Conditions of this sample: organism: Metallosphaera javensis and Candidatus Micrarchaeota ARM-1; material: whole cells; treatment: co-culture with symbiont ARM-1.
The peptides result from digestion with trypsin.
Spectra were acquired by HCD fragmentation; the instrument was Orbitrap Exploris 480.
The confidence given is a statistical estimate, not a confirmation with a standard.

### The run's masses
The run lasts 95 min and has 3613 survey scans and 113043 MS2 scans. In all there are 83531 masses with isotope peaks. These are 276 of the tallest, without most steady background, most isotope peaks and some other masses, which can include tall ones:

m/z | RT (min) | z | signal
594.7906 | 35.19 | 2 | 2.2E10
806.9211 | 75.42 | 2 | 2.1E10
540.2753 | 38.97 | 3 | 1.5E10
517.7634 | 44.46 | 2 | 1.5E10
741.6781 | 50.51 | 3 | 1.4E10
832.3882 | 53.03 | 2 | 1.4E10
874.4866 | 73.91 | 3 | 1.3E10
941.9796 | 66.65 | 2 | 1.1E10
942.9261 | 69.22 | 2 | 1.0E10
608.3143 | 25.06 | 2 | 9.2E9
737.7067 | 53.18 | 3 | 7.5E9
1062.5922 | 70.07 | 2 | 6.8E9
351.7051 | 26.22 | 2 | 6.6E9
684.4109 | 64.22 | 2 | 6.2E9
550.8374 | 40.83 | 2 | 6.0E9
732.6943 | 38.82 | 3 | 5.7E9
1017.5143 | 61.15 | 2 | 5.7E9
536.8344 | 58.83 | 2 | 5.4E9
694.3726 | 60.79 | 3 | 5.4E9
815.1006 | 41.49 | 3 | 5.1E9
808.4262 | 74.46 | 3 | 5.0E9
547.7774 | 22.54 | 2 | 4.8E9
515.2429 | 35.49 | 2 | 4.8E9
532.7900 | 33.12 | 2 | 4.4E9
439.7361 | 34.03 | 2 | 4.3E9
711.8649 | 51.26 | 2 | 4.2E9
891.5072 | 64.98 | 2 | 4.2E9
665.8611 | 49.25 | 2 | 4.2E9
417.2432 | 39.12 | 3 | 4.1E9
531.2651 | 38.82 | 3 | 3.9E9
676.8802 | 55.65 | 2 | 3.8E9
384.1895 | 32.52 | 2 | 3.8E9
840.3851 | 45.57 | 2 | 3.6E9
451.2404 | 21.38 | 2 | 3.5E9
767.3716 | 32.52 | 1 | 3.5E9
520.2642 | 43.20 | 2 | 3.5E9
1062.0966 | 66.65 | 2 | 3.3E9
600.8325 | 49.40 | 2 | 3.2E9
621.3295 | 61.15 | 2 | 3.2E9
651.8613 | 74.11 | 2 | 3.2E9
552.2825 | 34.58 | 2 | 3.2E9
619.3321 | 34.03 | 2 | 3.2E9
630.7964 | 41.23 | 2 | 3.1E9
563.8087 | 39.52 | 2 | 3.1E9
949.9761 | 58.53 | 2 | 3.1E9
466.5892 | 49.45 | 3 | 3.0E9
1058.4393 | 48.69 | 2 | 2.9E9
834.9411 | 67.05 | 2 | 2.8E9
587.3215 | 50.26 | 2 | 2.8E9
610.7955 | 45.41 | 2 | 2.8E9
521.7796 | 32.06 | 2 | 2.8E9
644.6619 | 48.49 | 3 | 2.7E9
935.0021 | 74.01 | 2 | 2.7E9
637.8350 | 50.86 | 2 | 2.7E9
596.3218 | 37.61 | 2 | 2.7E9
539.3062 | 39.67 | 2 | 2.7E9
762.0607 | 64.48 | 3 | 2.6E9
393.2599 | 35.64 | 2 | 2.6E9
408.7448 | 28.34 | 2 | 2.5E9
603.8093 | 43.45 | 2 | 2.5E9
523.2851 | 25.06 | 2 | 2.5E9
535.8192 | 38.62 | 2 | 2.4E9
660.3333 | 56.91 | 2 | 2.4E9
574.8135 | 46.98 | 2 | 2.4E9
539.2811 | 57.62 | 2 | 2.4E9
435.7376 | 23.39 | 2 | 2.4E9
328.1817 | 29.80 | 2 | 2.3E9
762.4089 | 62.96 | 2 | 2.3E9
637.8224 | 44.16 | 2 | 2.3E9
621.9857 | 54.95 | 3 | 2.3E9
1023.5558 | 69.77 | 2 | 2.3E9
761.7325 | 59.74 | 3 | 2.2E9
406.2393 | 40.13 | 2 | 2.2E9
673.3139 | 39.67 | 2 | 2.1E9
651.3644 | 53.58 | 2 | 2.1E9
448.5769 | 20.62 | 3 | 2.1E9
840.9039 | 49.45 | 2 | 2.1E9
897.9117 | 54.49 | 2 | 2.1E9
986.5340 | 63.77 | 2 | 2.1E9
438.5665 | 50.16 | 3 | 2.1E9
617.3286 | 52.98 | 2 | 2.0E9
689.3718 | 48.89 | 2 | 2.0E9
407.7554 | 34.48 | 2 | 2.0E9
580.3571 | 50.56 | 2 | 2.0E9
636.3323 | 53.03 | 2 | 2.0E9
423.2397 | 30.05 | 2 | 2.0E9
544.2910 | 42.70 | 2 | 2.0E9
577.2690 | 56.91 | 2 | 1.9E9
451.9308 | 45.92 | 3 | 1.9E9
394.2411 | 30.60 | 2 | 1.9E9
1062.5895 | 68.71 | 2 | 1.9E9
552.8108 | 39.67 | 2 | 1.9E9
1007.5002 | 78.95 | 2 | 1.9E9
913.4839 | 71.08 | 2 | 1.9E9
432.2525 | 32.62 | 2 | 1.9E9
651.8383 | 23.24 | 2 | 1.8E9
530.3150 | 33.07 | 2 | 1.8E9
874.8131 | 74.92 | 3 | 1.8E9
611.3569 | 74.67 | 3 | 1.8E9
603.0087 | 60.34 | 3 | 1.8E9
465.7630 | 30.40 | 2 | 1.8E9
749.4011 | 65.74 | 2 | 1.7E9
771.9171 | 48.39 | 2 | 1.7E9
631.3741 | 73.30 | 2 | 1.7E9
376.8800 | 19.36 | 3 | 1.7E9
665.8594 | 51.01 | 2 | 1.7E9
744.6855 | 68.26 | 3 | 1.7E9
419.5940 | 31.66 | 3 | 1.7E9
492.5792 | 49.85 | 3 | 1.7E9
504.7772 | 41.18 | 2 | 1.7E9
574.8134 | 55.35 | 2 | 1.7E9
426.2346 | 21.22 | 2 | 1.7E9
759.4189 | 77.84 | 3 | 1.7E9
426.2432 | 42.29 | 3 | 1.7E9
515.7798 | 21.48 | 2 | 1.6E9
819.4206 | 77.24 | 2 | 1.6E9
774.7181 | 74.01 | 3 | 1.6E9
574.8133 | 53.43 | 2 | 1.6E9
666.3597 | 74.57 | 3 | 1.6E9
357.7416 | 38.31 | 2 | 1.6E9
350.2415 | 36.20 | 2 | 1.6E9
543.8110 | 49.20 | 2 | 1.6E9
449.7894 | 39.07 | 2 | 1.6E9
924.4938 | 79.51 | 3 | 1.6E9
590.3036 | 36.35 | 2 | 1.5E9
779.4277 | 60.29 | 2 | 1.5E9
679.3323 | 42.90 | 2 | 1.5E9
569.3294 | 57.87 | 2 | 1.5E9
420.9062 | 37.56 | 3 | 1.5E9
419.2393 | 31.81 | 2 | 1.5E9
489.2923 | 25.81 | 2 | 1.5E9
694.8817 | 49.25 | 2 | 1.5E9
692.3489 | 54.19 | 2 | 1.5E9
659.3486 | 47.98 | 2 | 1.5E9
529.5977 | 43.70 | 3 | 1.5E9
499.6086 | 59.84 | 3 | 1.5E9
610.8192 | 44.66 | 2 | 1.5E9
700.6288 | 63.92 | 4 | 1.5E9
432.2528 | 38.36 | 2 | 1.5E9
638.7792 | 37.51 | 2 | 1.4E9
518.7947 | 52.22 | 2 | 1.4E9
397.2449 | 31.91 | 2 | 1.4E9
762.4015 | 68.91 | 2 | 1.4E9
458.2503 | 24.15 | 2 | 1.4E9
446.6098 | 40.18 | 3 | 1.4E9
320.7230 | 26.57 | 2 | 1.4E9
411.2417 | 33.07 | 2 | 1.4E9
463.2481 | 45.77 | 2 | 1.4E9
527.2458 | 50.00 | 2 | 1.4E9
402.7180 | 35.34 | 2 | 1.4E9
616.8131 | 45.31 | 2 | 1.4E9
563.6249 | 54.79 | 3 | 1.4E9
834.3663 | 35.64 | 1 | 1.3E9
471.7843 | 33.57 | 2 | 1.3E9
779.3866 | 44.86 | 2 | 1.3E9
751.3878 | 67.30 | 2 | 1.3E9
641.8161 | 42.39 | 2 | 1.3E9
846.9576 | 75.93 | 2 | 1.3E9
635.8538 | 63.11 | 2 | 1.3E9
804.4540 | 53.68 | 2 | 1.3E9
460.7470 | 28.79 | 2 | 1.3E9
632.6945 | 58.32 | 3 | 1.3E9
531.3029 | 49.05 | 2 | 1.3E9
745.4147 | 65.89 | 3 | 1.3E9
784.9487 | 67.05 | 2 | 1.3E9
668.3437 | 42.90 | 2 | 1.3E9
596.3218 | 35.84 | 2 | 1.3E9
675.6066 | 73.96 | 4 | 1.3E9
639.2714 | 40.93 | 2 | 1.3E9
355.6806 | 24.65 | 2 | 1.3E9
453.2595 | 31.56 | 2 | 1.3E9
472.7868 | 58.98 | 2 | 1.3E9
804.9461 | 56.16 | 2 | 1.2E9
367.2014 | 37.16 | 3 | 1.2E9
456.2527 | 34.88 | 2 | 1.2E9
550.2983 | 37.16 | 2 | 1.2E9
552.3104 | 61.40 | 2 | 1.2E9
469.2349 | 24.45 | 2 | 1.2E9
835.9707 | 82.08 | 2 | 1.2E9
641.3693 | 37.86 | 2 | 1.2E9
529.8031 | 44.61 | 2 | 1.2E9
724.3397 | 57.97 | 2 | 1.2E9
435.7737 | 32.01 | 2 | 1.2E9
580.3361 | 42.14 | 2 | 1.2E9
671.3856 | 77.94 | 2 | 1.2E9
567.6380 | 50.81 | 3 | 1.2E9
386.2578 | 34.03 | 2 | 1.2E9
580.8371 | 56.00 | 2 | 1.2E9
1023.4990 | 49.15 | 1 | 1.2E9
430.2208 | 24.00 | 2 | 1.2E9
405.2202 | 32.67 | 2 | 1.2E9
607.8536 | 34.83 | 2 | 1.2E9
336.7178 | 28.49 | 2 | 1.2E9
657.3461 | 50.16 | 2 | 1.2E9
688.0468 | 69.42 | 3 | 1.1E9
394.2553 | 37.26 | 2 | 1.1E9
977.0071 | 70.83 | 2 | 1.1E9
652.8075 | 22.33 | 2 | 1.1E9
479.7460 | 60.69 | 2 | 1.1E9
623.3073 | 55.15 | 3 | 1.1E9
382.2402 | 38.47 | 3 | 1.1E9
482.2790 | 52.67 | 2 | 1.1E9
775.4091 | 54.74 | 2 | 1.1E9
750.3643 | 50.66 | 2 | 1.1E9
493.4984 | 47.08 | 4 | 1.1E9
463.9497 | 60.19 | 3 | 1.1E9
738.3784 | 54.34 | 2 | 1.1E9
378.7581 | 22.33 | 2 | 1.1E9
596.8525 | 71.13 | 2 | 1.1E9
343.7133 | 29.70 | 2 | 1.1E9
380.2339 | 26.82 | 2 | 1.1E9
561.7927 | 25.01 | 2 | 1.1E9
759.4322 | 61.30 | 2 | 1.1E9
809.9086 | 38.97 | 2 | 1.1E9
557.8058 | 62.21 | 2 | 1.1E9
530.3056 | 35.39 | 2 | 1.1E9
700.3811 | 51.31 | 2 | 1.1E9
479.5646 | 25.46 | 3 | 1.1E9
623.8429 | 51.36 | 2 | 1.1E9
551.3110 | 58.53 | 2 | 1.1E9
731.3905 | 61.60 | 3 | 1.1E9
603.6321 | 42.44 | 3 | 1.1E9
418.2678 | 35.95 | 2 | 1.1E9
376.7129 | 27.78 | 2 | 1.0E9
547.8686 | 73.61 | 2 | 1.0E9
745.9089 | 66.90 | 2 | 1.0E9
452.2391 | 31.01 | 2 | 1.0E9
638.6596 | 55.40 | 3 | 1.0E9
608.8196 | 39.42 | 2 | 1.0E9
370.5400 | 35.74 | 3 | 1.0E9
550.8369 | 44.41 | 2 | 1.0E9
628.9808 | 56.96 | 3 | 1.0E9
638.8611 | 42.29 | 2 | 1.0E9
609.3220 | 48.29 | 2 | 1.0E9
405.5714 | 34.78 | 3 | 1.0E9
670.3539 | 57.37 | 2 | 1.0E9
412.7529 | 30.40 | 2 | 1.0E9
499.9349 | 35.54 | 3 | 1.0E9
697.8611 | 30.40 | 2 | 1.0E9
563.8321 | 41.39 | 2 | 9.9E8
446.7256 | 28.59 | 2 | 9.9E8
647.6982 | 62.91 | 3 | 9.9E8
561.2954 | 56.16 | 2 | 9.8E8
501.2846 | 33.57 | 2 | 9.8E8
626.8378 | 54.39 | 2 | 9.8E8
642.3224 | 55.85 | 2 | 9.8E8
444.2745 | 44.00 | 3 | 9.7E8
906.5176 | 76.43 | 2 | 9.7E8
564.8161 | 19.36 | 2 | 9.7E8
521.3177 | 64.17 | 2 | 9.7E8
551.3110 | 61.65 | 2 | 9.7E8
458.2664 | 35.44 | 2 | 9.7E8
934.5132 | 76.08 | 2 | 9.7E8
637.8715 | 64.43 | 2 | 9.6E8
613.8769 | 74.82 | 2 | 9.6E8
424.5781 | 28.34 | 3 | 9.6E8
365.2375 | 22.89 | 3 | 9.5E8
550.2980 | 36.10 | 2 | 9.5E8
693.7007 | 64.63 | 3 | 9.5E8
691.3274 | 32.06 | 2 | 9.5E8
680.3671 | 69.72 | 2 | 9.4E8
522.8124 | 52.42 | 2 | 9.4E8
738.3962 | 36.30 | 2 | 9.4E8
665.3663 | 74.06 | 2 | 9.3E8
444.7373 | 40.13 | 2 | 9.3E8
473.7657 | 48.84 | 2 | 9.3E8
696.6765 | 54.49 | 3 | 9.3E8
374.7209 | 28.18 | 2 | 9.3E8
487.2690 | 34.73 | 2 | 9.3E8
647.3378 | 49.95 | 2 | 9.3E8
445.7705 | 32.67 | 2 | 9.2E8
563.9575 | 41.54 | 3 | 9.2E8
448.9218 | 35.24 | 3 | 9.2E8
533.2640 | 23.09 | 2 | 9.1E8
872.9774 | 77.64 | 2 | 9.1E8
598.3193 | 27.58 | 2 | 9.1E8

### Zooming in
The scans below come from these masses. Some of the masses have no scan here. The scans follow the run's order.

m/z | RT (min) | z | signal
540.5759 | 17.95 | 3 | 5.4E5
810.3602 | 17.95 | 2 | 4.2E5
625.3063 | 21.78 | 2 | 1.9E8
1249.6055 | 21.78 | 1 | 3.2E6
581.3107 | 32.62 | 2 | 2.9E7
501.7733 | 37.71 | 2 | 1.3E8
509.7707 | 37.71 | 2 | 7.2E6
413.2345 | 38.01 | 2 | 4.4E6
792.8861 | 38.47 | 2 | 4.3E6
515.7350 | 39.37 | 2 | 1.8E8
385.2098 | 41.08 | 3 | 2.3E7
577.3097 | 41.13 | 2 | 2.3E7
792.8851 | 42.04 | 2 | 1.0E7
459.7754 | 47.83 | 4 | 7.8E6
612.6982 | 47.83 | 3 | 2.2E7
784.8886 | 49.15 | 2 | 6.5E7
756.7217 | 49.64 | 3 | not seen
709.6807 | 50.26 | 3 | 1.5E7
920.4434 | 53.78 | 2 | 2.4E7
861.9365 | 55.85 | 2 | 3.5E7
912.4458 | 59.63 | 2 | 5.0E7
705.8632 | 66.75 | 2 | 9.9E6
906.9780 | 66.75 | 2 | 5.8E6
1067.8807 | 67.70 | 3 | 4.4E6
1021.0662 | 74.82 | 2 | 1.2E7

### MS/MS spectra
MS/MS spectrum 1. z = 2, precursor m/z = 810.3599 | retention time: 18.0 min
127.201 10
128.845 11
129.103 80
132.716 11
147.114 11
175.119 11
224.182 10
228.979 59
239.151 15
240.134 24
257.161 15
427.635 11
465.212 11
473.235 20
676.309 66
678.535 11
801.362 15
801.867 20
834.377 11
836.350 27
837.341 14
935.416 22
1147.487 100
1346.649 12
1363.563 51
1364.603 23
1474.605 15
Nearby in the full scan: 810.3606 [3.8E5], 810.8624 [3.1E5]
Fragment annotation:
| m/z | ion |
|---|---|
| 147.114 | y1 |
| 465.212 | y4 |
| 676.309 | y6 |
| 935.416 | y8 |
| 1147.487 | y10 |
| 1363.563 | y12 |
| 257.161 | b2 |
| 473.235 | b4 |
| 129.103 | y1-H2O |
| 1474.605 | y13-NH3 |
| 239.151 | b2-H2O |
| 240.134 | b2-NH3 |
| 801.362 | precursor-H2O(2+) |
| 801.867 | precursor-H2O(2+)+i |
Top candidate: KQSEPDVC[+57.0215]PNC[+57.0215]GTK, firm

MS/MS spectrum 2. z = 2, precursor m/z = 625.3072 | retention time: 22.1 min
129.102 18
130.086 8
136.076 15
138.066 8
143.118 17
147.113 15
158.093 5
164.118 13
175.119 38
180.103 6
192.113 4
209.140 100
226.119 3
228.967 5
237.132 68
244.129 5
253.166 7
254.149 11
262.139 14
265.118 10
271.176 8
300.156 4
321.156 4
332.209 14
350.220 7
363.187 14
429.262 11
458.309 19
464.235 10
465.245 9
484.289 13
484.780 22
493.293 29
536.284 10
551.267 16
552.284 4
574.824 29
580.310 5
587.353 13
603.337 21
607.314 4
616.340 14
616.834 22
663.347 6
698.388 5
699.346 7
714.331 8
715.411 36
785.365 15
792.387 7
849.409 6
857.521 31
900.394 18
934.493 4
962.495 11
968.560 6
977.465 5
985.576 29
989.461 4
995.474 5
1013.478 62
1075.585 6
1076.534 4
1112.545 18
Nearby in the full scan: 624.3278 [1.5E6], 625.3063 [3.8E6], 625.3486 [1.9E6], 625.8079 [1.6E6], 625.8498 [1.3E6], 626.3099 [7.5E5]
Fragment annotation:
| m/z | ion |
|---|---|
| 147.113 | y1 |
| 262.139 | y2 |
| 363.187 | y3 |
| 464.235 | y4 |
| 551.267 | y5 |
| 714.331 | y6 |
| 785.365 | y7 |
| 900.394 | y8 |
| 1013.478 | y9 |
| 1112.545 | y10 |
| 237.132 | b2 |
| 350.220 | b3 |
| 465.245 | b4 |
| 536.284 | b5 |
| 699.346 | b6 |
| 129.102 | y1-H2O |
| 130.086 | y1-NH3 |
| 244.129 | y2-H2O |
| 995.474 | y9-H2O |
| 332.209 | b3-H2O |
| 209.140 | a2 |
| 300.156 | internal IDA |
| 136.076 | Imm-Y |
Top candidate: HVIDAYSTTDK, firm

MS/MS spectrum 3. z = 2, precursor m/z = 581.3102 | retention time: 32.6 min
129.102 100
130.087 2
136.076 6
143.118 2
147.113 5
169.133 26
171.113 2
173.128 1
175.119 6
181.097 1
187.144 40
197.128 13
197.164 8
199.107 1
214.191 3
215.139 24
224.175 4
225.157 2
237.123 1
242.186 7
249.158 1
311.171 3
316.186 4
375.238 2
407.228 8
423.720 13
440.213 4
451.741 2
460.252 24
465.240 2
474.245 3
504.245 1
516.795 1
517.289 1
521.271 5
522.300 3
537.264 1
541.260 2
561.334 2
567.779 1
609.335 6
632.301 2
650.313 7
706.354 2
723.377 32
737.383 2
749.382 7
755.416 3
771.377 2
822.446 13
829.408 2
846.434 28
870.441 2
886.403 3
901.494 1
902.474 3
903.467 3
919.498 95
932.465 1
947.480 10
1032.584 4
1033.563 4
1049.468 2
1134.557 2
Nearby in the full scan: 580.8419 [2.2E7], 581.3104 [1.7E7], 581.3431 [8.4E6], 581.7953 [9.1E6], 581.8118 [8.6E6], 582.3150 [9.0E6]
Fragment annotation:
| m/z | ion |
|---|---|
| 147.113 | y1 |
| 407.228 | y3 |
| 521.271 | y4 |
| 650.313 | y5 |
| 749.382 | y6 |
| 846.434 | y7 |
| 423.720 | y7(2+) |
| 947.480 | y8 |
| 474.245 | y8(2+) |
| 215.139 | b2 |
| 316.186 | b3 |
| 129.102 | y1-H2O |
| 130.087 | y1-NH3 |
| 504.245 | y4-NH3 |
| 632.301 | y5-H2O |
| 829.408 | y7-NH3 |
| 465.240 | y8-H2O(2+) |
| 197.128 | b2-H2O |
| 737.383 | b7-H2O |
| 187.144 | a2 |
| 440.213 | internal PVEN |
| 537.264 | internal PVENP |
| 136.076 | Imm-Y |
Top candidate: TLTPVENPYK, firm

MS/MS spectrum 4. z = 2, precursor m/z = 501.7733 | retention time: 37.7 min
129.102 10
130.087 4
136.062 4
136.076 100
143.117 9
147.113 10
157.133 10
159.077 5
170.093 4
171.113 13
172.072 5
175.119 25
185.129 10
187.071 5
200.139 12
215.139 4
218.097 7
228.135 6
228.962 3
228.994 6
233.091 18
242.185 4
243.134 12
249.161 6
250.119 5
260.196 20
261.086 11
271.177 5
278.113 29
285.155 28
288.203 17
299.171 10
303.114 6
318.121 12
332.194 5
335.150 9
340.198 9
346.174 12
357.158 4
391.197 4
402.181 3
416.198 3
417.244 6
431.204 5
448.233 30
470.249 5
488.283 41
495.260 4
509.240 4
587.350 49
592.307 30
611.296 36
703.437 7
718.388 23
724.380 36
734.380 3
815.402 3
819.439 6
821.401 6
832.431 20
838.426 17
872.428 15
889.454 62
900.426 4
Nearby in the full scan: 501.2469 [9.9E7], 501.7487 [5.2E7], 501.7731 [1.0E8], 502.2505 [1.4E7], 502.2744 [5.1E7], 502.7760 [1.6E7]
Fragment annotation:
| m/z | ion |
|---|---|
| 175.119 | y1 |
| 288.203 | y2 |
| 417.244 | y3 |
| 488.283 | y4 |
| 587.350 | y5 |
| 718.388 | y6 |
| 832.431 | y7 |
| 889.454 | y8 |
| 171.113 | b2 |
| 285.155 | b3 |
| 416.198 | b4 |
| 271.177 | y2-NH3 |
| 815.402 | y7-NH3 |
| 872.428 | y8-NH3 |
| 143.117 | a2 |
| 303.114 | internal GNM |
| 402.181 | internal GNMV |
Top candidate: IGNMVAELR, firm

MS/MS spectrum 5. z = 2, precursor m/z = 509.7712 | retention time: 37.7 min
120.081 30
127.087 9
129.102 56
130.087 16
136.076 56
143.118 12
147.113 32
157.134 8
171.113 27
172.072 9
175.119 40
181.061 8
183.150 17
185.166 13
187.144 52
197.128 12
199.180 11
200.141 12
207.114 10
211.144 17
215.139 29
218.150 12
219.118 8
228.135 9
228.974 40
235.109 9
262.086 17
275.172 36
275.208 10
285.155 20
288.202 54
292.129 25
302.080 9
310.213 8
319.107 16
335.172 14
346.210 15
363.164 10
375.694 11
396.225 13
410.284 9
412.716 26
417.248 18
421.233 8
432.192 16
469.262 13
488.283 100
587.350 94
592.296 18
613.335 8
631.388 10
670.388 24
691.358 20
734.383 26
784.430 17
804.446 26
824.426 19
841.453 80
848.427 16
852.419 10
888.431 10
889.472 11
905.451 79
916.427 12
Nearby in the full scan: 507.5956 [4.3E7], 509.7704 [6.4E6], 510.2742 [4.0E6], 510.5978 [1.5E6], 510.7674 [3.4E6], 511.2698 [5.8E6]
Compared with scan 4, this peptide measures about 16.00 Da heavier. Recurring here: scan 4's b2, b3, y1, y2, y3, y4 and y5. Shifted by that mass: that scan's b4 to 432.192, y6 to 734.383, y7 to 848.427, y8 to 905.451.
Fragment annotation:
| m/z | ion |
|---|---|
| 175.119 | y1 |
| 288.202 | y2 |
| 417.248 | y3 |
| 488.283 | y4 |
| 587.350 | y5 |
| 734.383 | y6 |
| 848.427 | y7 |
| 905.451 | y8 |
| 171.113 | b2 |
| 285.155 | b3 |
| 432.192 | b4 |
| 670.388 | y6-CH4SO |
| 784.430 | y7-CH4SO |
| 841.453 | y8-CH4SO |
| 888.431 | y8-NH3 |
| 143.118 | a2 |
| 319.107 | internal GNM[+15.9949] |
Top candidate: IGNM[+15.9949]VAELR, firm

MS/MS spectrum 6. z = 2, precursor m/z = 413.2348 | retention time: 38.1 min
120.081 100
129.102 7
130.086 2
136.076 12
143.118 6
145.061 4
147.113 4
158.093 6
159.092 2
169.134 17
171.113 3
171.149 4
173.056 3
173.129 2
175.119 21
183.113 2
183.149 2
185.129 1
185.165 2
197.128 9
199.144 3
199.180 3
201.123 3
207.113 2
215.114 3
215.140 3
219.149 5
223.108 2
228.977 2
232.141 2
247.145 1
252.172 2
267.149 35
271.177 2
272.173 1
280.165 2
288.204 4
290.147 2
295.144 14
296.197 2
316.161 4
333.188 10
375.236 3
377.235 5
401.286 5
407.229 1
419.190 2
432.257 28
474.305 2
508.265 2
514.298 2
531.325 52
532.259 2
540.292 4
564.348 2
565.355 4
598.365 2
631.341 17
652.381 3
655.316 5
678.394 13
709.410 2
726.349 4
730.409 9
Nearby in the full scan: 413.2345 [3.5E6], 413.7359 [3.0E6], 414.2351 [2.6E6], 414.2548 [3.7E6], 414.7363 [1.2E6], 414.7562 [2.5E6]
Fragment annotation:
| m/z | ion |
|---|---|
| 175.119 | y1 |
| 232.141 | y2 |
| 333.188 | y3 |
| 432.257 | y4 |
| 531.325 | y5 |
| 678.394 | y6 |
| 295.144 | b2 |
| 158.093 | y1-NH3 |
| 215.114 | y2-NH3 |
| 316.161 | y3-NH3 |
| 514.298 | y5-NH3 |
| 267.149 | a2 |
| 171.149 | internal VV-CO |
| 173.129 | internal VT-CO |
| 183.113 | internal VT-H2O |
| 199.144 | internal VV |
| 201.123 | internal VT |
| 219.149 | internal FV-CO |
| 247.145 | internal FV |
| 120.081 | Imm-F |
Top candidate: FFVVTGR, firm

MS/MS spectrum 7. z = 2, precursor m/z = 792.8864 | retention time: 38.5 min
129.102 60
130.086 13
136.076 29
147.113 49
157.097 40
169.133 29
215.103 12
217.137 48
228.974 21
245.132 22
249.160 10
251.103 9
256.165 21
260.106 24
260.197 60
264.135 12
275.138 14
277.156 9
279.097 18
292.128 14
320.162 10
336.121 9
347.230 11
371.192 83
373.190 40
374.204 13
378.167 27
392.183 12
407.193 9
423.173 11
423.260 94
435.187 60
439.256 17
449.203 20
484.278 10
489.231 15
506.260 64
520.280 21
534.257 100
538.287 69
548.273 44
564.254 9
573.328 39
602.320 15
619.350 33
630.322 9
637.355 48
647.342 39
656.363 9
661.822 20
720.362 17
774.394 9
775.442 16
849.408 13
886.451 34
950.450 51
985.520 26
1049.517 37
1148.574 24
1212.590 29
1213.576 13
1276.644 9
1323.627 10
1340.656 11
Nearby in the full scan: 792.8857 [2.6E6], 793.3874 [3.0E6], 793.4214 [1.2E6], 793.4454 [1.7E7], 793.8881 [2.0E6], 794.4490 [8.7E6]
Fragment annotation:
| m/z | ion |
|---|---|
| 147.113 | y1 |
| 347.230 | y3 |
| 573.328 | y5 |
| 720.362 | y6 |
| 849.408 | y7 |
| 950.450 | y8 |
| 1049.517 | y9 |
| 1212.590 | y10 |
| 1340.656 | y11 |
| 245.132 | b2 |
| 373.190 | b3 |
| 129.102 | y1-H2O |
| 130.086 | y1-NH3 |
| 656.363 | y6-CH4SO |
| 886.451 | y8-CH4SO |
| 985.520 | y9-CH4SO |
| 1276.644 | y11-CH4SO |
| 1323.627 | y11-NH3 |
| 661.822 | y11-H2O(2+) |
| 217.137 | a2 |
| 423.173 | internal MQY |
| 136.076 | Imm-Y |
Top candidate: IMQYVTEM[+15.9949]PETVK, firm

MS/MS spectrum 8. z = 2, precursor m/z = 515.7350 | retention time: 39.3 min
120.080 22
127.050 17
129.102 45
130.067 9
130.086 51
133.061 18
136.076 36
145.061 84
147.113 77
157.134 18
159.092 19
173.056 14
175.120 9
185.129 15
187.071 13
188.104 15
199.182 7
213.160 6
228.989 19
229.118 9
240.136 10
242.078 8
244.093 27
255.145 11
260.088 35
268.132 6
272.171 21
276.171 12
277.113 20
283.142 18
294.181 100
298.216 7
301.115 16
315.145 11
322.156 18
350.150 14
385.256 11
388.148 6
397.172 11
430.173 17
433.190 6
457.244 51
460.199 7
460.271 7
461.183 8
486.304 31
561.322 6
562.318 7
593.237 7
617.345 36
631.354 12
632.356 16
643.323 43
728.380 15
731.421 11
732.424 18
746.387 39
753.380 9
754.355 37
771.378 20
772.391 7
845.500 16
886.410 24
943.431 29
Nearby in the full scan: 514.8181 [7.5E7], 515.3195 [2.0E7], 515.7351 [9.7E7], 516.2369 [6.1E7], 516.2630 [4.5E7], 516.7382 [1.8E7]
Fragment annotation: no ion series assigned
Top candidate: none found

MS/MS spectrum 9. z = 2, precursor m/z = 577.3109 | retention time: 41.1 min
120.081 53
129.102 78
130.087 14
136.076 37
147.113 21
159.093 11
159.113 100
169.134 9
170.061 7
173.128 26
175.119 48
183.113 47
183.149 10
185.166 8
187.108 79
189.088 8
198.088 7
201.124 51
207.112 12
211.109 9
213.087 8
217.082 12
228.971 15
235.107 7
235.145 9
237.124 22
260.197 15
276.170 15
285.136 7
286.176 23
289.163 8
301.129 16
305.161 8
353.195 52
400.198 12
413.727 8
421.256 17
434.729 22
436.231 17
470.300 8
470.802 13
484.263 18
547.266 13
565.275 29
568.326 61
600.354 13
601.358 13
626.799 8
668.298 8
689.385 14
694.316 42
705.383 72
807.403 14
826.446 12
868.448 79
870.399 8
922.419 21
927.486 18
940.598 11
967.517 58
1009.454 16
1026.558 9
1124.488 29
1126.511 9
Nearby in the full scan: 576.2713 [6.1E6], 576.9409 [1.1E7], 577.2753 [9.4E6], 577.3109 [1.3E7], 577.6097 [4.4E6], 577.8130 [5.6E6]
Fragment annotation:
| m/z | ion |
|---|---|
| 175.119 | y1 |
| 421.256 | y3 |
| 568.326 | y4 |
| 705.383 | y5 |
| 353.195 | y5(2+) |
| 868.448 | y6 |
| 434.729 | y6(2+) |
| 967.517 | y7 |
| 484.263 | y7(2+) |
| 187.108 | b2 |
| 286.176 | b3 |
| 305.161 | y2-NH3 |
| 159.113 | a2 |
| 285.136 | internal HF |
| 301.129 | internal YH |
| 400.198 | internal VYH |
| 547.266 | internal VYHF |
| 120.081 | Imm-F |
| 136.076 | Imm-Y |
Top candidate: SVVYHFVFR, firm

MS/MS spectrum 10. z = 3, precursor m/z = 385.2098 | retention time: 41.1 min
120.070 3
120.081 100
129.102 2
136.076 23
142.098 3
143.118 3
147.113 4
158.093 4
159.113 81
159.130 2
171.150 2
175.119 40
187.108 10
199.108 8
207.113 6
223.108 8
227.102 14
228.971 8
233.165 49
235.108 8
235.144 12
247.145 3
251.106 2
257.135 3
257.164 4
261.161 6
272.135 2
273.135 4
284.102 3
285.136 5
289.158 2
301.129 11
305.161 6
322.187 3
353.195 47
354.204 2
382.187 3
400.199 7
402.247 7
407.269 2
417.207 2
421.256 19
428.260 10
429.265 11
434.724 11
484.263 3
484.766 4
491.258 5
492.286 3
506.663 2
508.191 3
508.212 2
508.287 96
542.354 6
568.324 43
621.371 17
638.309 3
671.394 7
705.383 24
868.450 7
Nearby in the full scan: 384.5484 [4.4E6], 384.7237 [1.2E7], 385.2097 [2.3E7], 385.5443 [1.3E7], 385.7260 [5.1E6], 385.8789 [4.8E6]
Same neutral mass as scan 9, at another charge and at about the same time. Recurring here: scan 9's y1, y3, y4, y5, y5(2+), y6, y6(2+) and y7(2+).
Fragment annotation:
| m/z | ion |
|---|---|
| 175.119 | y1 |
| 322.187 | y2 |
| 421.256 | y3 |
| 568.324 | y4 |
| 705.383 | y5 |
| 353.195 | y5(2+) |
| 868.450 | y6 |
| 434.724 | y6(2+) |
| 484.263 | y7(2+) |
| 187.108 | b2 |
| 158.093 | y1-NH3 |
| 305.161 | y2-NH3 |
| 159.113 | a2 |
| 247.145 | internal FV |
| 273.135 | internal YH-CO |
| 285.136 | internal HF |
| 301.129 | internal YH |
| 400.199 | internal VYH |
| 120.081 | Imm-F |
| 136.076 | Imm-Y |
| 484.766 | y7(2+)+i |
Top candidate: SVVYHFVFR, firm

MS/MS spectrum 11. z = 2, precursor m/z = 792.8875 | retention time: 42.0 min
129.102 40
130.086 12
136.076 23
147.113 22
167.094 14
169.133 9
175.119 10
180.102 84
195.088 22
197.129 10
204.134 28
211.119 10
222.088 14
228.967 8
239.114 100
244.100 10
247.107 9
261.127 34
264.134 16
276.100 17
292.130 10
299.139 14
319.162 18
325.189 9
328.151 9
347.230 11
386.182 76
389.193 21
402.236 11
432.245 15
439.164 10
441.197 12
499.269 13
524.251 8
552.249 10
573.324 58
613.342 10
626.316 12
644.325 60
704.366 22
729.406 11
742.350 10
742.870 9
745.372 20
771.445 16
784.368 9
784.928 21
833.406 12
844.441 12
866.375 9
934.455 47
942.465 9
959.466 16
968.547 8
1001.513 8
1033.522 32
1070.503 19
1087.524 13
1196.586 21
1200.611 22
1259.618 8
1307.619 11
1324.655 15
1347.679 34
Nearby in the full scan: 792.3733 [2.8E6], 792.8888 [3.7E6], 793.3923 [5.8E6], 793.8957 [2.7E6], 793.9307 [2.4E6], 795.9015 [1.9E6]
The same precursor as scan 7, but 3 min later. A modification may sit on another residue here, which would move the fragments between the two sites. The peaks in common include that scan's y1, y3 and y5.
Fragment annotation:
| m/z | ion |
|---|---|
| 147.113 | y1 |
| 347.230 | y3 |
| 573.324 | y5 |
| 704.366 | y6 |
| 833.406 | y7 |
| 934.455 | y8 |
| 1033.522 | y9 |
| 1196.586 | y10 |
| 1324.655 | y11 |
| 261.127 | b2 |
| 552.249 | b4 |
| 129.102 | y1-H2O |
| 130.086 | y1-NH3 |
| 1307.619 | y11-NH3 |
| 197.129 | b2-CH4SO |
| 325.189 | b3-CH4SO |
| 524.251 | a4 |
| 784.368 | precursor-NH3(2+) |
| 328.151 | internal PET |
| 439.164 | internal M[+15.9949]QY |
| 136.076 | Imm-Y |
Top candidate: IM[+15.9949]QYVTEMPETVK, firm

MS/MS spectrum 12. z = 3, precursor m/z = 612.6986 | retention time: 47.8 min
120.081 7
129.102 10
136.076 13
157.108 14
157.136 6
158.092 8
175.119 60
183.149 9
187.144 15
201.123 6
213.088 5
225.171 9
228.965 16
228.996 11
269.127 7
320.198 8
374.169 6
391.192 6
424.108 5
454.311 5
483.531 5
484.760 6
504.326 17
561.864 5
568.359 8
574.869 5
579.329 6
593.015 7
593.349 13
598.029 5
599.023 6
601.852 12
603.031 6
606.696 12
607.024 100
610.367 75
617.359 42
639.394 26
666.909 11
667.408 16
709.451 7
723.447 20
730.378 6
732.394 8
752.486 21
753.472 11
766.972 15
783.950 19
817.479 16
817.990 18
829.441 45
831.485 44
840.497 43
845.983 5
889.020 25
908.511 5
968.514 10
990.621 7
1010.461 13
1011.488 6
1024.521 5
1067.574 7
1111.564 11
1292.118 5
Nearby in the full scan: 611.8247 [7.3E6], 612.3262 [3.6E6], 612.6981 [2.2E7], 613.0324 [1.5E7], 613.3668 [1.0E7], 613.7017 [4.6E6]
Fragment annotation:
| m/z | ion |
|---|---|
| 175.119 | y1 |
| 391.192 | y3 |
| 617.359 | y5 |
| 732.394 | y6 |
| 829.441 | y7 |
| 783.950 | y14(2+) |
| 840.497 | y15(2+) |
| 454.311 | b4 |
| 568.359 | b5 |
| 639.394 | b6 |
| 320.198 | b6(2+) |
| 752.486 | b7 |
| 504.326 | b9(2+) |
| 610.367 | b11(2+) |
| 666.909 | b12(2+) |
| 723.447 | b13(2+) |
| 766.972 | b14(2+) |
| 831.485 | b15(2+) |
| 157.108 | y1-H2O |
| 158.092 | y1-NH3 |
| 374.169 | y3-NH3 |
| 968.514 | y8-NH3 |
| 484.760 | y8-NH3(2+) |
| 1067.574 | y9-NH3 |
| 990.621 | b9-NH3 |
| 601.852 | b11-NH3(2+) |
| 606.696 | precursor-H2O(3+) |
| 607.024 | precursor-NH3(3+) |
| 201.123 | internal IS |
| 213.088 | internal PD |
| 667.408 | b12(2+)+i |
Top candidate: RLAINALVRPDIISER, firm

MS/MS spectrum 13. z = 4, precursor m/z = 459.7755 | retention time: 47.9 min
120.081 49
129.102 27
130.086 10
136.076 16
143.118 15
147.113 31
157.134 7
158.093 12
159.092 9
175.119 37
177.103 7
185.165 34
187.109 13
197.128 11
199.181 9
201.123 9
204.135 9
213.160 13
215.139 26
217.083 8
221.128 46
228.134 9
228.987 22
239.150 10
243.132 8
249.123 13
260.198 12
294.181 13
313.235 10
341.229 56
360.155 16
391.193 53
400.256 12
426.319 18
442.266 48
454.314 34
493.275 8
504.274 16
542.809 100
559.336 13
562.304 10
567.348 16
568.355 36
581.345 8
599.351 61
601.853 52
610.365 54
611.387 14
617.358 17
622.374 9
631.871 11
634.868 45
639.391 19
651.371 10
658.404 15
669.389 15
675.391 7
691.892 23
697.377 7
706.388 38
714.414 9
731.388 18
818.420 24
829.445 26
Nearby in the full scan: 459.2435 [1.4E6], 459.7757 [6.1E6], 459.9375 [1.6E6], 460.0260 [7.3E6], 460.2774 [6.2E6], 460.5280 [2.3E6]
Same neutral mass as scan 12, at another charge and at about the same time. Shared peaks include that scan's b4, b5, b6, b11(2+), y1, y3, y5 and y7.
Fragment annotation:
| m/z | ion |
|---|---|
| 175.119 | y1 |
| 391.193 | y3 |
| 504.274 | y4 |
| 617.358 | y5 |
| 829.445 | y7 |
| 493.275 | y8(2+) |
| 542.809 | y9(2+) |
| 599.351 | y10(2+) |
| 634.868 | y11(2+) |
| 691.892 | y12(2+) |
| 341.229 | b3 |
| 454.314 | b4 |
| 568.355 | b5 |
| 639.391 | b6 |
| 610.365 | b11(2+) |
| 158.093 | y1-NH3 |
| 601.853 | b11-NH3(2+) |
| 313.235 | a3 |
| 426.319 | a4 |
| 185.165 | internal LV-CO |
| 201.123 | internal IS |
| 213.160 | internal LV |
| 217.083 | internal SE |
| 228.134 | internal IN |
Top candidate: RLAINALVRPDIISER, firm

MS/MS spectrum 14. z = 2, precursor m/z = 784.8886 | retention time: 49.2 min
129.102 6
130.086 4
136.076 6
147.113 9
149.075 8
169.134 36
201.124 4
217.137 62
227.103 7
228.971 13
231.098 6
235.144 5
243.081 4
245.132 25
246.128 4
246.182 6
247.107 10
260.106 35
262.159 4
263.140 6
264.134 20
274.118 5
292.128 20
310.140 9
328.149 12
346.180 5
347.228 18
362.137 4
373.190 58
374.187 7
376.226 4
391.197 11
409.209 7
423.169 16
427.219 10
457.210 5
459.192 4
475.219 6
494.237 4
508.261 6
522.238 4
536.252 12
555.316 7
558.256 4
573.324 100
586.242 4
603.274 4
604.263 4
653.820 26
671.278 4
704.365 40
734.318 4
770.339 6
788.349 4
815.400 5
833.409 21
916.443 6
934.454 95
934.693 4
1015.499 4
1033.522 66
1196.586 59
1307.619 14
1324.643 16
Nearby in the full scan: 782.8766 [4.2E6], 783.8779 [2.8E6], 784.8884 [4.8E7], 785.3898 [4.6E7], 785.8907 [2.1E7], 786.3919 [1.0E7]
Against scan 7, the neutral mass is about 16.00 Da lighter. The peaks in common include scan 7's b2, b3, y1, y3 and y5. Shifted by that mass: scan 7's y6 to 704.365, y7 to 833.409, y8 to 934.454, y9 to 1033.522, y10 to 1196.586.
Fragment annotation:
| m/z | ion |
|---|---|
| 147.113 | y1 |
| 246.182 | y2 |
| 347.228 | y3 |
| 573.324 | y5 |
| 704.365 | y6 |
| 833.409 | y7 |
| 934.454 | y8 |
| 1033.522 | y9 |
| 1196.586 | y10 |
| 1324.643 | y11 |
| 245.132 | b2 |
| 373.190 | b3 |
| 536.252 | b4 |
| 129.102 | y1-H2O |
| 130.086 | y1-NH3 |
| 555.316 | y5-H2O |
| 815.400 | y7-H2O |
| 916.443 | y8-H2O |
| 508.261 | y9-H2O(2+) |
| 1307.619 | y11-NH3 |
| 653.820 | y11-H2O(2+) |
| 217.137 | a2 |
| 201.124 | internal VT |
| 227.103 | internal PE |
| 231.098 | internal TE |
| 235.144 | internal YV-CO |
| 260.106 | internal MQ |
| 263.140 | internal YV |
| 264.134 | internal QY-CO |
| 292.128 | internal QY |
| 310.140 | internal PET-H2O |
| 328.149 | internal PET |
| 362.137 | internal TEM |
| 391.197 | internal QYV |
| 423.169 | internal MQY |
| 427.219 | internal PETV |
| 459.192 | internal TEMP |
| 522.238 | internal MQYV |
| 136.076 | Imm-Y |
Top candidate: IMQYVTEMPETVK, firm

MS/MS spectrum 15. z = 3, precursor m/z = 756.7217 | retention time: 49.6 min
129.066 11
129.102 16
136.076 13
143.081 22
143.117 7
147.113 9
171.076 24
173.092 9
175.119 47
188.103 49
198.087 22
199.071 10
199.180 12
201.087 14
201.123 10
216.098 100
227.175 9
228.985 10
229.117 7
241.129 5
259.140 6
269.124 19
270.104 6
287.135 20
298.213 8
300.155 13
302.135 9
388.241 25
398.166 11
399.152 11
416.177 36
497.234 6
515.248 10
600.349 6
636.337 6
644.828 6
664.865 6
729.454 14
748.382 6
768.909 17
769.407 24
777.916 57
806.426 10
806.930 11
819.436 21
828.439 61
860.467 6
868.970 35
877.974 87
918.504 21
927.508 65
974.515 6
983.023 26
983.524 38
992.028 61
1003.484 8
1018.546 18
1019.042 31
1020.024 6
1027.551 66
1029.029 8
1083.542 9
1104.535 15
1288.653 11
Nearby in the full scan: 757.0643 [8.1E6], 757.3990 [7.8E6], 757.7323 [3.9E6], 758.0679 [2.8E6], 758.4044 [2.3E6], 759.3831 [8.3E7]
Fragment annotation: no ion series assigned
Top candidate: unknown

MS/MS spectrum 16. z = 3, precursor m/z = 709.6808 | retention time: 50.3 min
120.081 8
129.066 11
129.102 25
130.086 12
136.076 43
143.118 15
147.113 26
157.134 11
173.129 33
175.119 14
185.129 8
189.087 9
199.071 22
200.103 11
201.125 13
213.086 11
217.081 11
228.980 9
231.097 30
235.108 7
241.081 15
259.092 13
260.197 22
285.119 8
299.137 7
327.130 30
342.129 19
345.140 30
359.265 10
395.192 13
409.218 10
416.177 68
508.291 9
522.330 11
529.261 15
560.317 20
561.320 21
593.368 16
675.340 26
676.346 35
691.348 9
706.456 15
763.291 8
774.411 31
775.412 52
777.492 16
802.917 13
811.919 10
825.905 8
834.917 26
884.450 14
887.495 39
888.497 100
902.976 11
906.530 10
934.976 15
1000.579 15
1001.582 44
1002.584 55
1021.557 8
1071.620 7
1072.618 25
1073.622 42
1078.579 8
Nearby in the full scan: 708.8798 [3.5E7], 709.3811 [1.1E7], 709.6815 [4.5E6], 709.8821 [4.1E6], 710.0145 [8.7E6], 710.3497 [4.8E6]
Fragment annotation:
| m/z | ion |
|---|---|
| 147.113 | y1 |
| 260.197 | y2 |
| 359.265 | y3 |
| 522.330 | y4 |
| 593.368 | y5 |
| 706.456 | y6 |
| 777.492 | y7 |
| 906.530 | y8 |
| 1021.557 | y9 |
| 1078.579 | y10 |
| 834.917 | y15(2+) |
| 884.450 | y16(2+) |
| 934.976 | y17(2+) |
| 259.092 | b2 |
| 129.102 | y1-H2O |
| 130.086 | y1-NH3 |
| 802.917 | y15-CH4SO(2+) |
| 825.905 | y15-H2O(2+) |
| 902.976 | y17-CH4SO(2+) |
| 241.081 | b2-H2O |
| 342.129 | b3-H2O |
| 231.097 | a2 |
| 136.076 | Imm-Y |
Top candidate: EETVGREM[+15.9949]TGDEALAYVLK, firm

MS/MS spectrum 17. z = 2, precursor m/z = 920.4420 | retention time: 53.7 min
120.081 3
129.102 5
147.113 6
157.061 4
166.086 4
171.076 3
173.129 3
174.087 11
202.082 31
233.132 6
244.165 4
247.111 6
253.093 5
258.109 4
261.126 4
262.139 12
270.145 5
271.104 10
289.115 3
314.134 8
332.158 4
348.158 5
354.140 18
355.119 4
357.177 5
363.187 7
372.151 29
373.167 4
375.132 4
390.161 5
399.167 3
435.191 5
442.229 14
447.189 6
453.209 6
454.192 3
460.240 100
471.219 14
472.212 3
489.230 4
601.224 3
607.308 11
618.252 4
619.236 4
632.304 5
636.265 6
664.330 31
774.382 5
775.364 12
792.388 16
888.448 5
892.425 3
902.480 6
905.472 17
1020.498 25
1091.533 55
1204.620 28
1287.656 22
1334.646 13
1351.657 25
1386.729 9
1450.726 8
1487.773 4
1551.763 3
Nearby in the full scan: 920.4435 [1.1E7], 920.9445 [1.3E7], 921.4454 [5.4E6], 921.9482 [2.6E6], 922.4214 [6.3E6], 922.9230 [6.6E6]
Fragment annotation:
| m/z | ion |
|---|---|
| 147.113 | y1 |
| 262.139 | y2 |
| 363.187 | y3 |
| 460.240 | y4 |
| 607.308 | y5 |
| 664.330 | y6 |
| 792.388 | y7 |
| 905.472 | y8 |
| 1020.498 | y9 |
| 1091.533 | y10 |
| 1204.620 | y11 |
| 1351.657 | y12 |
| 1450.726 | y13 |
| 1551.763 | y14 |
| 202.082 | b2 |
| 289.115 | b3 |
| 390.161 | b4 |
| 489.230 | b5 |
| 636.265 | b6 |
| 129.102 | y1-H2O |
| 442.229 | y4-H2O |
| 774.382 | y7-H2O |
| 775.364 | y7-NH3 |
| 888.448 | y8-NH3 |
| 1287.656 | y12-CH4SO |
| 1386.729 | y13-CH4SO |
| 1487.773 | y14-CH4SO |
| 271.104 | b3-H2O |
| 372.151 | b4-H2O |
| 471.219 | b5-H2O |
| 618.252 | b6-H2O |
| 619.236 | b6-NH3 |
| 174.087 | a2 |
| 233.132 | internal M[+15.9949]I-CO |
| 247.111 | internal VM[+15.9949] |
| 261.126 | internal M[+15.9949]I |
| 314.134 | internal PTD |
| 348.158 | internal TVM[+15.9949] |
| 357.177 | internal DIQ |
| 435.191 | internal STVM[+15.9949] |
| 447.189 | internal M[+15.9949]IAD |
| 120.081 | Imm-F |
Top candidate: NSSTVM[+15.9949]IADIQGFPTDK, firm

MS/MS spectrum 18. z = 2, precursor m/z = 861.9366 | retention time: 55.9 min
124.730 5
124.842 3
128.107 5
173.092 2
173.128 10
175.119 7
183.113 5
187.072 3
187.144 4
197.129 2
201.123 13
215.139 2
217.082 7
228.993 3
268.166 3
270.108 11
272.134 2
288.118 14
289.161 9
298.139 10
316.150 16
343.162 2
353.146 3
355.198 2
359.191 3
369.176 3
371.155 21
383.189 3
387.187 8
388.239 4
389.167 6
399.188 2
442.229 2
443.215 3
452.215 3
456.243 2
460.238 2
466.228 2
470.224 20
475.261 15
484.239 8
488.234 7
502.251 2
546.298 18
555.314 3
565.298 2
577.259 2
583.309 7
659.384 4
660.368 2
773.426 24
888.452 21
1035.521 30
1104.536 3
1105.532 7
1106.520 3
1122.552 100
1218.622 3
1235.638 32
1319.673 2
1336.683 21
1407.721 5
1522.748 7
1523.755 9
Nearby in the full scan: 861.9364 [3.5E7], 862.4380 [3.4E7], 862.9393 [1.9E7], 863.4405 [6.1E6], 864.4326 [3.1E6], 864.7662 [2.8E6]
Fragment annotation:
| m/z | ion |
|---|---|
| 175.119 | y1 |
| 289.161 | y2 |
| 475.261 | y4 |
| 546.298 | y5 |
| 659.384 | y6 |
| 773.426 | y7 |
| 888.452 | y8 |
| 1035.521 | y9 |
| 1122.552 | y10 |
| 1235.638 | y11 |
| 1336.683 | y12 |
| 1407.721 | y13 |
| 1522.748 | y14 |
| 201.123 | b2 |
| 316.150 | b3 |
| 387.187 | b4 |
| 488.234 | b5 |
| 272.134 | y2-NH3 |
| 1104.536 | y10-H2O |
| 1105.532 | y10-NH3 |
| 183.113 | b2-H2O |
| 298.139 | b3-H2O |
| 369.176 | b4-H2O |
| 470.224 | b5-H2O |
| 583.309 | b6-H2O |
| 173.128 | a2 |
| 359.191 | a4 |
| 460.238 | a5 |
| 173.092 | internal AT |
| 187.072 | internal DA |
| 187.144 | internal TI-CO |
| 197.129 | internal TI-H2O |
| 215.139 | internal TI |
| 217.082 | internal TD |
| 270.108 | internal TDA-H2O |
| 288.118 | internal TDA |
| 343.162 | internal DNI |
| 389.167 | internal TDAT |
| 1523.755 | y14+i |
Top candidate: VTDATISFDNIASVNR, firm

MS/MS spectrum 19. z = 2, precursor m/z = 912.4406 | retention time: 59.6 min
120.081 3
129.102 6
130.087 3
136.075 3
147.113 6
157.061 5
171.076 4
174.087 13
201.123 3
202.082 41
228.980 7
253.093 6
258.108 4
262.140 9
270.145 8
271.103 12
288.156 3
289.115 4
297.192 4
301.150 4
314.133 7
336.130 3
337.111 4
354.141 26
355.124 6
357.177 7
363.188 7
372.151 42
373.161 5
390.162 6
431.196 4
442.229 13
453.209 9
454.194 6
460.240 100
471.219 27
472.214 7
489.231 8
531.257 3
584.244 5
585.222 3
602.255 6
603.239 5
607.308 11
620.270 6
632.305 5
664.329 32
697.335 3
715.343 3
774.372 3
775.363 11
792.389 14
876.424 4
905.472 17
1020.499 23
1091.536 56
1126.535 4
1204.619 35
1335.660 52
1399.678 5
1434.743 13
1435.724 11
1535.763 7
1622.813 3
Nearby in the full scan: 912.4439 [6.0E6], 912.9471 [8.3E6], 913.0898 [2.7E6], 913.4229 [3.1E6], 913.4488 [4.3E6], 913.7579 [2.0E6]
Relative to scan 17, the neutral mass is about 16.00 Da lighter. The peaks in common include that scan's y4, y5, y6, y7, y8, y9, y10 and y11. Moved by the same mass: scan 17's b6 to 620.270, y12 to 1335.660, y14 to 1535.763.
Fragment annotation:
| m/z | ion |
|---|---|
| 147.113 | y1 |
| 262.140 | y2 |
| 363.188 | y3 |
| 460.240 | y4 |
| 607.308 | y5 |
| 664.329 | y6 |
| 792.389 | y7 |
| 905.472 | y8 |
| 1020.499 | y9 |
| 1091.536 | y10 |
| 1204.619 | y11 |
| 1335.660 | y12 |
| 1535.763 | y14 |
| 1622.813 | y15 |
| 202.082 | b2 |
| 289.115 | b3 |
| 390.162 | b4 |
| 489.231 | b5 |
| 620.270 | b6 |
| 129.102 | y1-H2O |
| 130.087 | y1-NH3 |
| 442.229 | y4-H2O |
| 774.372 | y7-H2O |
| 775.363 | y7-NH3 |
| 271.103 | b3-H2O |
| 372.151 | b4-H2O |
| 471.219 | b5-H2O |
| 602.255 | b6-H2O |
| 603.239 | b6-NH3 |
| 715.343 | b7-H2O |
| 174.087 | a2 |
| 201.123 | internal TV |
| 270.145 | internal STV-H2O |
| 288.156 | internal STV |
| 314.133 | internal PTD |
| 357.177 | internal DIQ |
| 431.196 | internal MIAD |
| 120.081 | Imm-F |
Top candidate: NSSTVMIADIQGFPTDK, good

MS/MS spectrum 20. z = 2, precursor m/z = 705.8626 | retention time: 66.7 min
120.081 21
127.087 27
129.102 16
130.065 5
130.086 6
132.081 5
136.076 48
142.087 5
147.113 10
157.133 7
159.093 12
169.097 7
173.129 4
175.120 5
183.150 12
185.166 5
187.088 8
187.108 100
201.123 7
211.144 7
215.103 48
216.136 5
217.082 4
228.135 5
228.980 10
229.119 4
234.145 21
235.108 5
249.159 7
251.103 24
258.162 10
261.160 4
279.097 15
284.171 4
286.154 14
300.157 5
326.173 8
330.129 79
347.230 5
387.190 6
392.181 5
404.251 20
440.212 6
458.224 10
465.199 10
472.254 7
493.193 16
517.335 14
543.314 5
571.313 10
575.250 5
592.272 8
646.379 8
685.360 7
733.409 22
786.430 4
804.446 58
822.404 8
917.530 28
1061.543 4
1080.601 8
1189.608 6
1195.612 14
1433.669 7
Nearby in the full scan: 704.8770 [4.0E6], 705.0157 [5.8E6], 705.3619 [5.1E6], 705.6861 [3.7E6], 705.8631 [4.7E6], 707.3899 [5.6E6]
Fragment annotation:
| m/z | ion |
|---|---|
| 147.113 | y1 |
| 234.145 | y2 |
| 347.230 | y3 |
| 404.251 | y4 |
| 517.335 | y5 |
| 646.379 | y6 |
| 733.409 | y7 |
| 804.446 | y8 |
| 917.530 | y9 |
| 1080.601 | y10 |
| 1195.612 | y11 |
| 215.103 | b2 |
| 330.129 | b3 |
| 493.193 | b4 |
| 129.102 | y1-H2O |
| 130.086 | y1-NH3 |
| 216.136 | y2-H2O |
| 786.430 | y8-H2O |
| 187.108 | a2 |
| 465.199 | a4 |
| 173.129 | internal IS-CO |
| 201.123 | internal IS |
| 217.082 | internal SE |
| 251.103 | internal DY-CO |
| 279.097 | internal DY |
| 300.157 | internal ELG |
| 387.190 | internal SELG |
| 392.181 | internal DYI |
| 136.076 | Imm-Y |
Top candidate: DVDYIASELGISK picked at isotope +1, firm

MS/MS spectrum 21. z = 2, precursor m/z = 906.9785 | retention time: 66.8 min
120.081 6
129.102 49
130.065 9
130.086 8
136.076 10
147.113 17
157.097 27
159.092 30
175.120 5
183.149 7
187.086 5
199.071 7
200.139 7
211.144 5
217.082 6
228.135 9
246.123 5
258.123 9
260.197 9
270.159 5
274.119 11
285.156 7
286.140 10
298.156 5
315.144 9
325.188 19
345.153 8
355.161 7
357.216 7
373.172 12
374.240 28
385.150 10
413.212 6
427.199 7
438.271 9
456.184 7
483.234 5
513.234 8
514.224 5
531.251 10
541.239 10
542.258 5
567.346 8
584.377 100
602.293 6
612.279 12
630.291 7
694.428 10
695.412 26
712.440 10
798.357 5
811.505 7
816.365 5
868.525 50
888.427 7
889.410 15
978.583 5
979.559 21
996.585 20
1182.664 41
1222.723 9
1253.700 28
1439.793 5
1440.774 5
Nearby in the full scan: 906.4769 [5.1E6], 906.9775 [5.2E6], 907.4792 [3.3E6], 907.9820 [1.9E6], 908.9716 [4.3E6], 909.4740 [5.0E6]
Fragment annotation:
| m/z | ion |
|---|---|
| 147.113 | y1 |
| 260.197 | y2 |
| 374.240 | y3 |
| 584.377 | y5 |
| 712.440 | y6 |
| 811.505 | y7 |
| 868.525 | y8 |
| 996.585 | y9 |
| 1182.664 | y10 |
| 1253.700 | y11 |
| 1439.793 | y12 |
| 157.097 | b2 |
| 286.140 | b3 |
| 373.172 | b4 |
| 630.291 | b6 |
| 816.365 | b7 |
| 130.086 | y1-NH3 |
| 357.216 | y3-NH3 |
| 567.346 | y5-NH3 |
| 695.412 | y6-NH3 |
| 979.559 | y9-NH3 |
| 355.161 | b4-H2O |
| 541.239 | b5-H2O |
| 612.279 | b6-H2O |
| 798.357 | b7-H2O |
| 129.102 | a2 |
| 602.293 | a6 |
| 183.149 | internal PI-CO |
| 199.071 | internal ES-H2O |
| 200.139 | internal VQ-CO |
| 211.144 | internal PI |
| 217.082 | internal ES |
| 228.135 | internal VQ |
| 246.123 | internal SW-CO |
| 258.123 | internal WA |
| 274.119 | internal SW |
| 285.156 | internal QGV |
| 315.144 | internal WQ |
| 325.188 | internal VQP |
| 413.212 | internal QGVQ |
| 438.271 | internal VQPI |
| 159.092 | Imm-W |
Top candidate: GVESWAWQGVQPINLK picked at isotope +1, firm

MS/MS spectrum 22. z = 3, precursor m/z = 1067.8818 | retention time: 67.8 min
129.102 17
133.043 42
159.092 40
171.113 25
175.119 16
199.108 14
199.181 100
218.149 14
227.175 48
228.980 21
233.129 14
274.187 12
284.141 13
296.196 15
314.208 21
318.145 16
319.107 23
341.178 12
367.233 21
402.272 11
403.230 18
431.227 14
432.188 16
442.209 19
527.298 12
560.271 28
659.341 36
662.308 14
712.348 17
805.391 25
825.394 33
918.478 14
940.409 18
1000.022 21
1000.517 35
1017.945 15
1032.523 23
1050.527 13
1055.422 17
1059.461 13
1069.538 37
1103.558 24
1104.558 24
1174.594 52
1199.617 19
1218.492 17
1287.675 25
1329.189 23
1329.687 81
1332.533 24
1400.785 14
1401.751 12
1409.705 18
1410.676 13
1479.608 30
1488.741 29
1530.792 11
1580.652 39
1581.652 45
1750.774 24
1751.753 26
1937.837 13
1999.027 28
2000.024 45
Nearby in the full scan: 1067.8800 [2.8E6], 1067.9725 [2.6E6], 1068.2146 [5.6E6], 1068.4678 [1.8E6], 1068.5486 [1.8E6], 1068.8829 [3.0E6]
Fragment annotation:
| m/z | ion |
|---|---|
| 218.149 | y2 |
| 918.478 | y8 |
| 1032.523 | y9 |
| 1103.558 | y10 |
| 1174.594 | y11 |
| 1287.675 | y12 |
| 1999.027 | y18 |
| 1000.022 | y18(2+) |
| 1329.189 | y24(2+) |
| 227.175 | b2 |
| 314.208 | b3 |
| 805.391 | b7 |
| 129.102 | y1-H2O |
| 296.196 | b3-H2O |
| 367.233 | b4-H2O |
| 199.181 | a2 |
| 318.145 | internal PYG |
| 319.107 | internal SAC[+57.0215] |
| 431.227 | internal PYGI |
| 560.271 | internal PYGIE |
| 659.341 | internal PYGIEV |
| 712.348 | internal PEDKEL |
| 133.043 | Imm-C(cam) |
| 1000.517 | y18(2+)+i |
| 1104.558 | y10+i |
| 2000.024 | y18+i |
Top candidate: LISAC[+57.0215]PYGIEVPEDKELIAANLSEEEIAK, good

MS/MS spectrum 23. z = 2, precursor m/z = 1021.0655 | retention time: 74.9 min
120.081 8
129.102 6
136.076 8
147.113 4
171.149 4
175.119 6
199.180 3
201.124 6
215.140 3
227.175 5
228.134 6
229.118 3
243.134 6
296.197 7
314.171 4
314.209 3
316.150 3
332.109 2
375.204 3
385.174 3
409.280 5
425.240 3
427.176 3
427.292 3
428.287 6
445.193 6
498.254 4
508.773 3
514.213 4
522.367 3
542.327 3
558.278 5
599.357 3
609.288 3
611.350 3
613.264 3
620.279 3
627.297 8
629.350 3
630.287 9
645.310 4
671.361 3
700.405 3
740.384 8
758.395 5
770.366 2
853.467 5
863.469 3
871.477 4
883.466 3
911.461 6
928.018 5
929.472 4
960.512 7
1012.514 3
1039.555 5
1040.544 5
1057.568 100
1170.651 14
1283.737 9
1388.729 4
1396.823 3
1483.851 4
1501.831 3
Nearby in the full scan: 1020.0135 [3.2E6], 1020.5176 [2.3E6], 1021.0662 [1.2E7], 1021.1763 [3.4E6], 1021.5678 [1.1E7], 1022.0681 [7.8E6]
Fragment annotation:
| m/z | ion |
|---|---|
| 147.113 | y1 |
| 428.287 | y4 |
| 542.327 | y5 |
| 599.357 | y6 |
| 700.405 | y7 |
| 863.469 | y8 |
| 960.512 | y9 |
| 1057.568 | y10 |
| 1170.651 | y11 |
| 1283.737 | y12 |
| 1396.823 | y13 |
| 1483.851 | y14 |
| 243.134 | b2 |
| 445.193 | b4 |
| 558.278 | b5 |
| 645.310 | b6 |
| 758.395 | b7 |
| 871.477 | b8 |
| 129.102 | y1-H2O |
| 314.209 | y3-NH3 |
| 1039.555 | y10-H2O |
| 1040.544 | y10-NH3 |
| 627.297 | b6-H2O |
| 740.384 | b7-H2O |
| 853.467 | b8-H2O |
| 215.140 | a2 |
| 199.180 | internal IL-CO |
| 201.124 | internal LS |
| 227.175 | internal IL |
| 229.118 | internal DL |
| 316.150 | internal SDL |
| 332.109 | internal ESD |
| 427.292 | internal LSIL |
| 630.287 | internal PPYTGN |
| 136.076 | Imm-Y |
Top candidate: LESDLSILLPPYTGNPALK, firm

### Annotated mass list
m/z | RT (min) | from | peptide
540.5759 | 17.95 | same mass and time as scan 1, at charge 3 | KQSEPDVC[+57.0215]PNC[+57.0215]GTK
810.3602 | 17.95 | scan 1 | KQSEPDVC[+57.0215]PNC[+57.0215]GTK
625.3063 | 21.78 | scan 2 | HVIDAYSTTDK
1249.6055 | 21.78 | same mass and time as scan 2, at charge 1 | HVIDAYSTTDK
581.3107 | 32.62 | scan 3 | TLTPVENPYK
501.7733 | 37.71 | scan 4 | IGNMVAELR
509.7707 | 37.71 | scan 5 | IGNM[+15.9949]VAELR
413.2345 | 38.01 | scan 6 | FFVVTGR
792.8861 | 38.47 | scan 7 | IMQYVTEM[+15.9949]PETVK
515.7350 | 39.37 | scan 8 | unknown
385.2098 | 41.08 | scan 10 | SVVYHFVFR
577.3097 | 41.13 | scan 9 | SVVYHFVFR
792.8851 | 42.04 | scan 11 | IM[+15.9949]QYVTEMPETVK
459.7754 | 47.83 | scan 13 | RLAINALVRPDIISER
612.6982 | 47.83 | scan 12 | RLAINALVRPDIISER
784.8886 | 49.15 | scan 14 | IMQYVTEMPETVK
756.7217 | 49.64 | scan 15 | unknown
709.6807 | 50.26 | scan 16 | EETVGREM[+15.9949]TGDEALAYVLK
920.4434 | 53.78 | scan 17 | NSSTVM[+15.9949]IADIQGFPTDK
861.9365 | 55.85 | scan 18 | VTDATISFDNIASVNR
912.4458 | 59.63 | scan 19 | NSSTVMIADIQGFPTDK
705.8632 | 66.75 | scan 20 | DVDYIASELGISK picked at isotope +1
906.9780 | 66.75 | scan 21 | GVESWAWQGVQPINLK picked at isotope +1
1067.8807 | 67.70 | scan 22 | LISAC[+57.0215]PYGIEVPEDKELIAANLSEEEIAK
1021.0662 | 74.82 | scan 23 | LESDLSILLPPYTGNPALK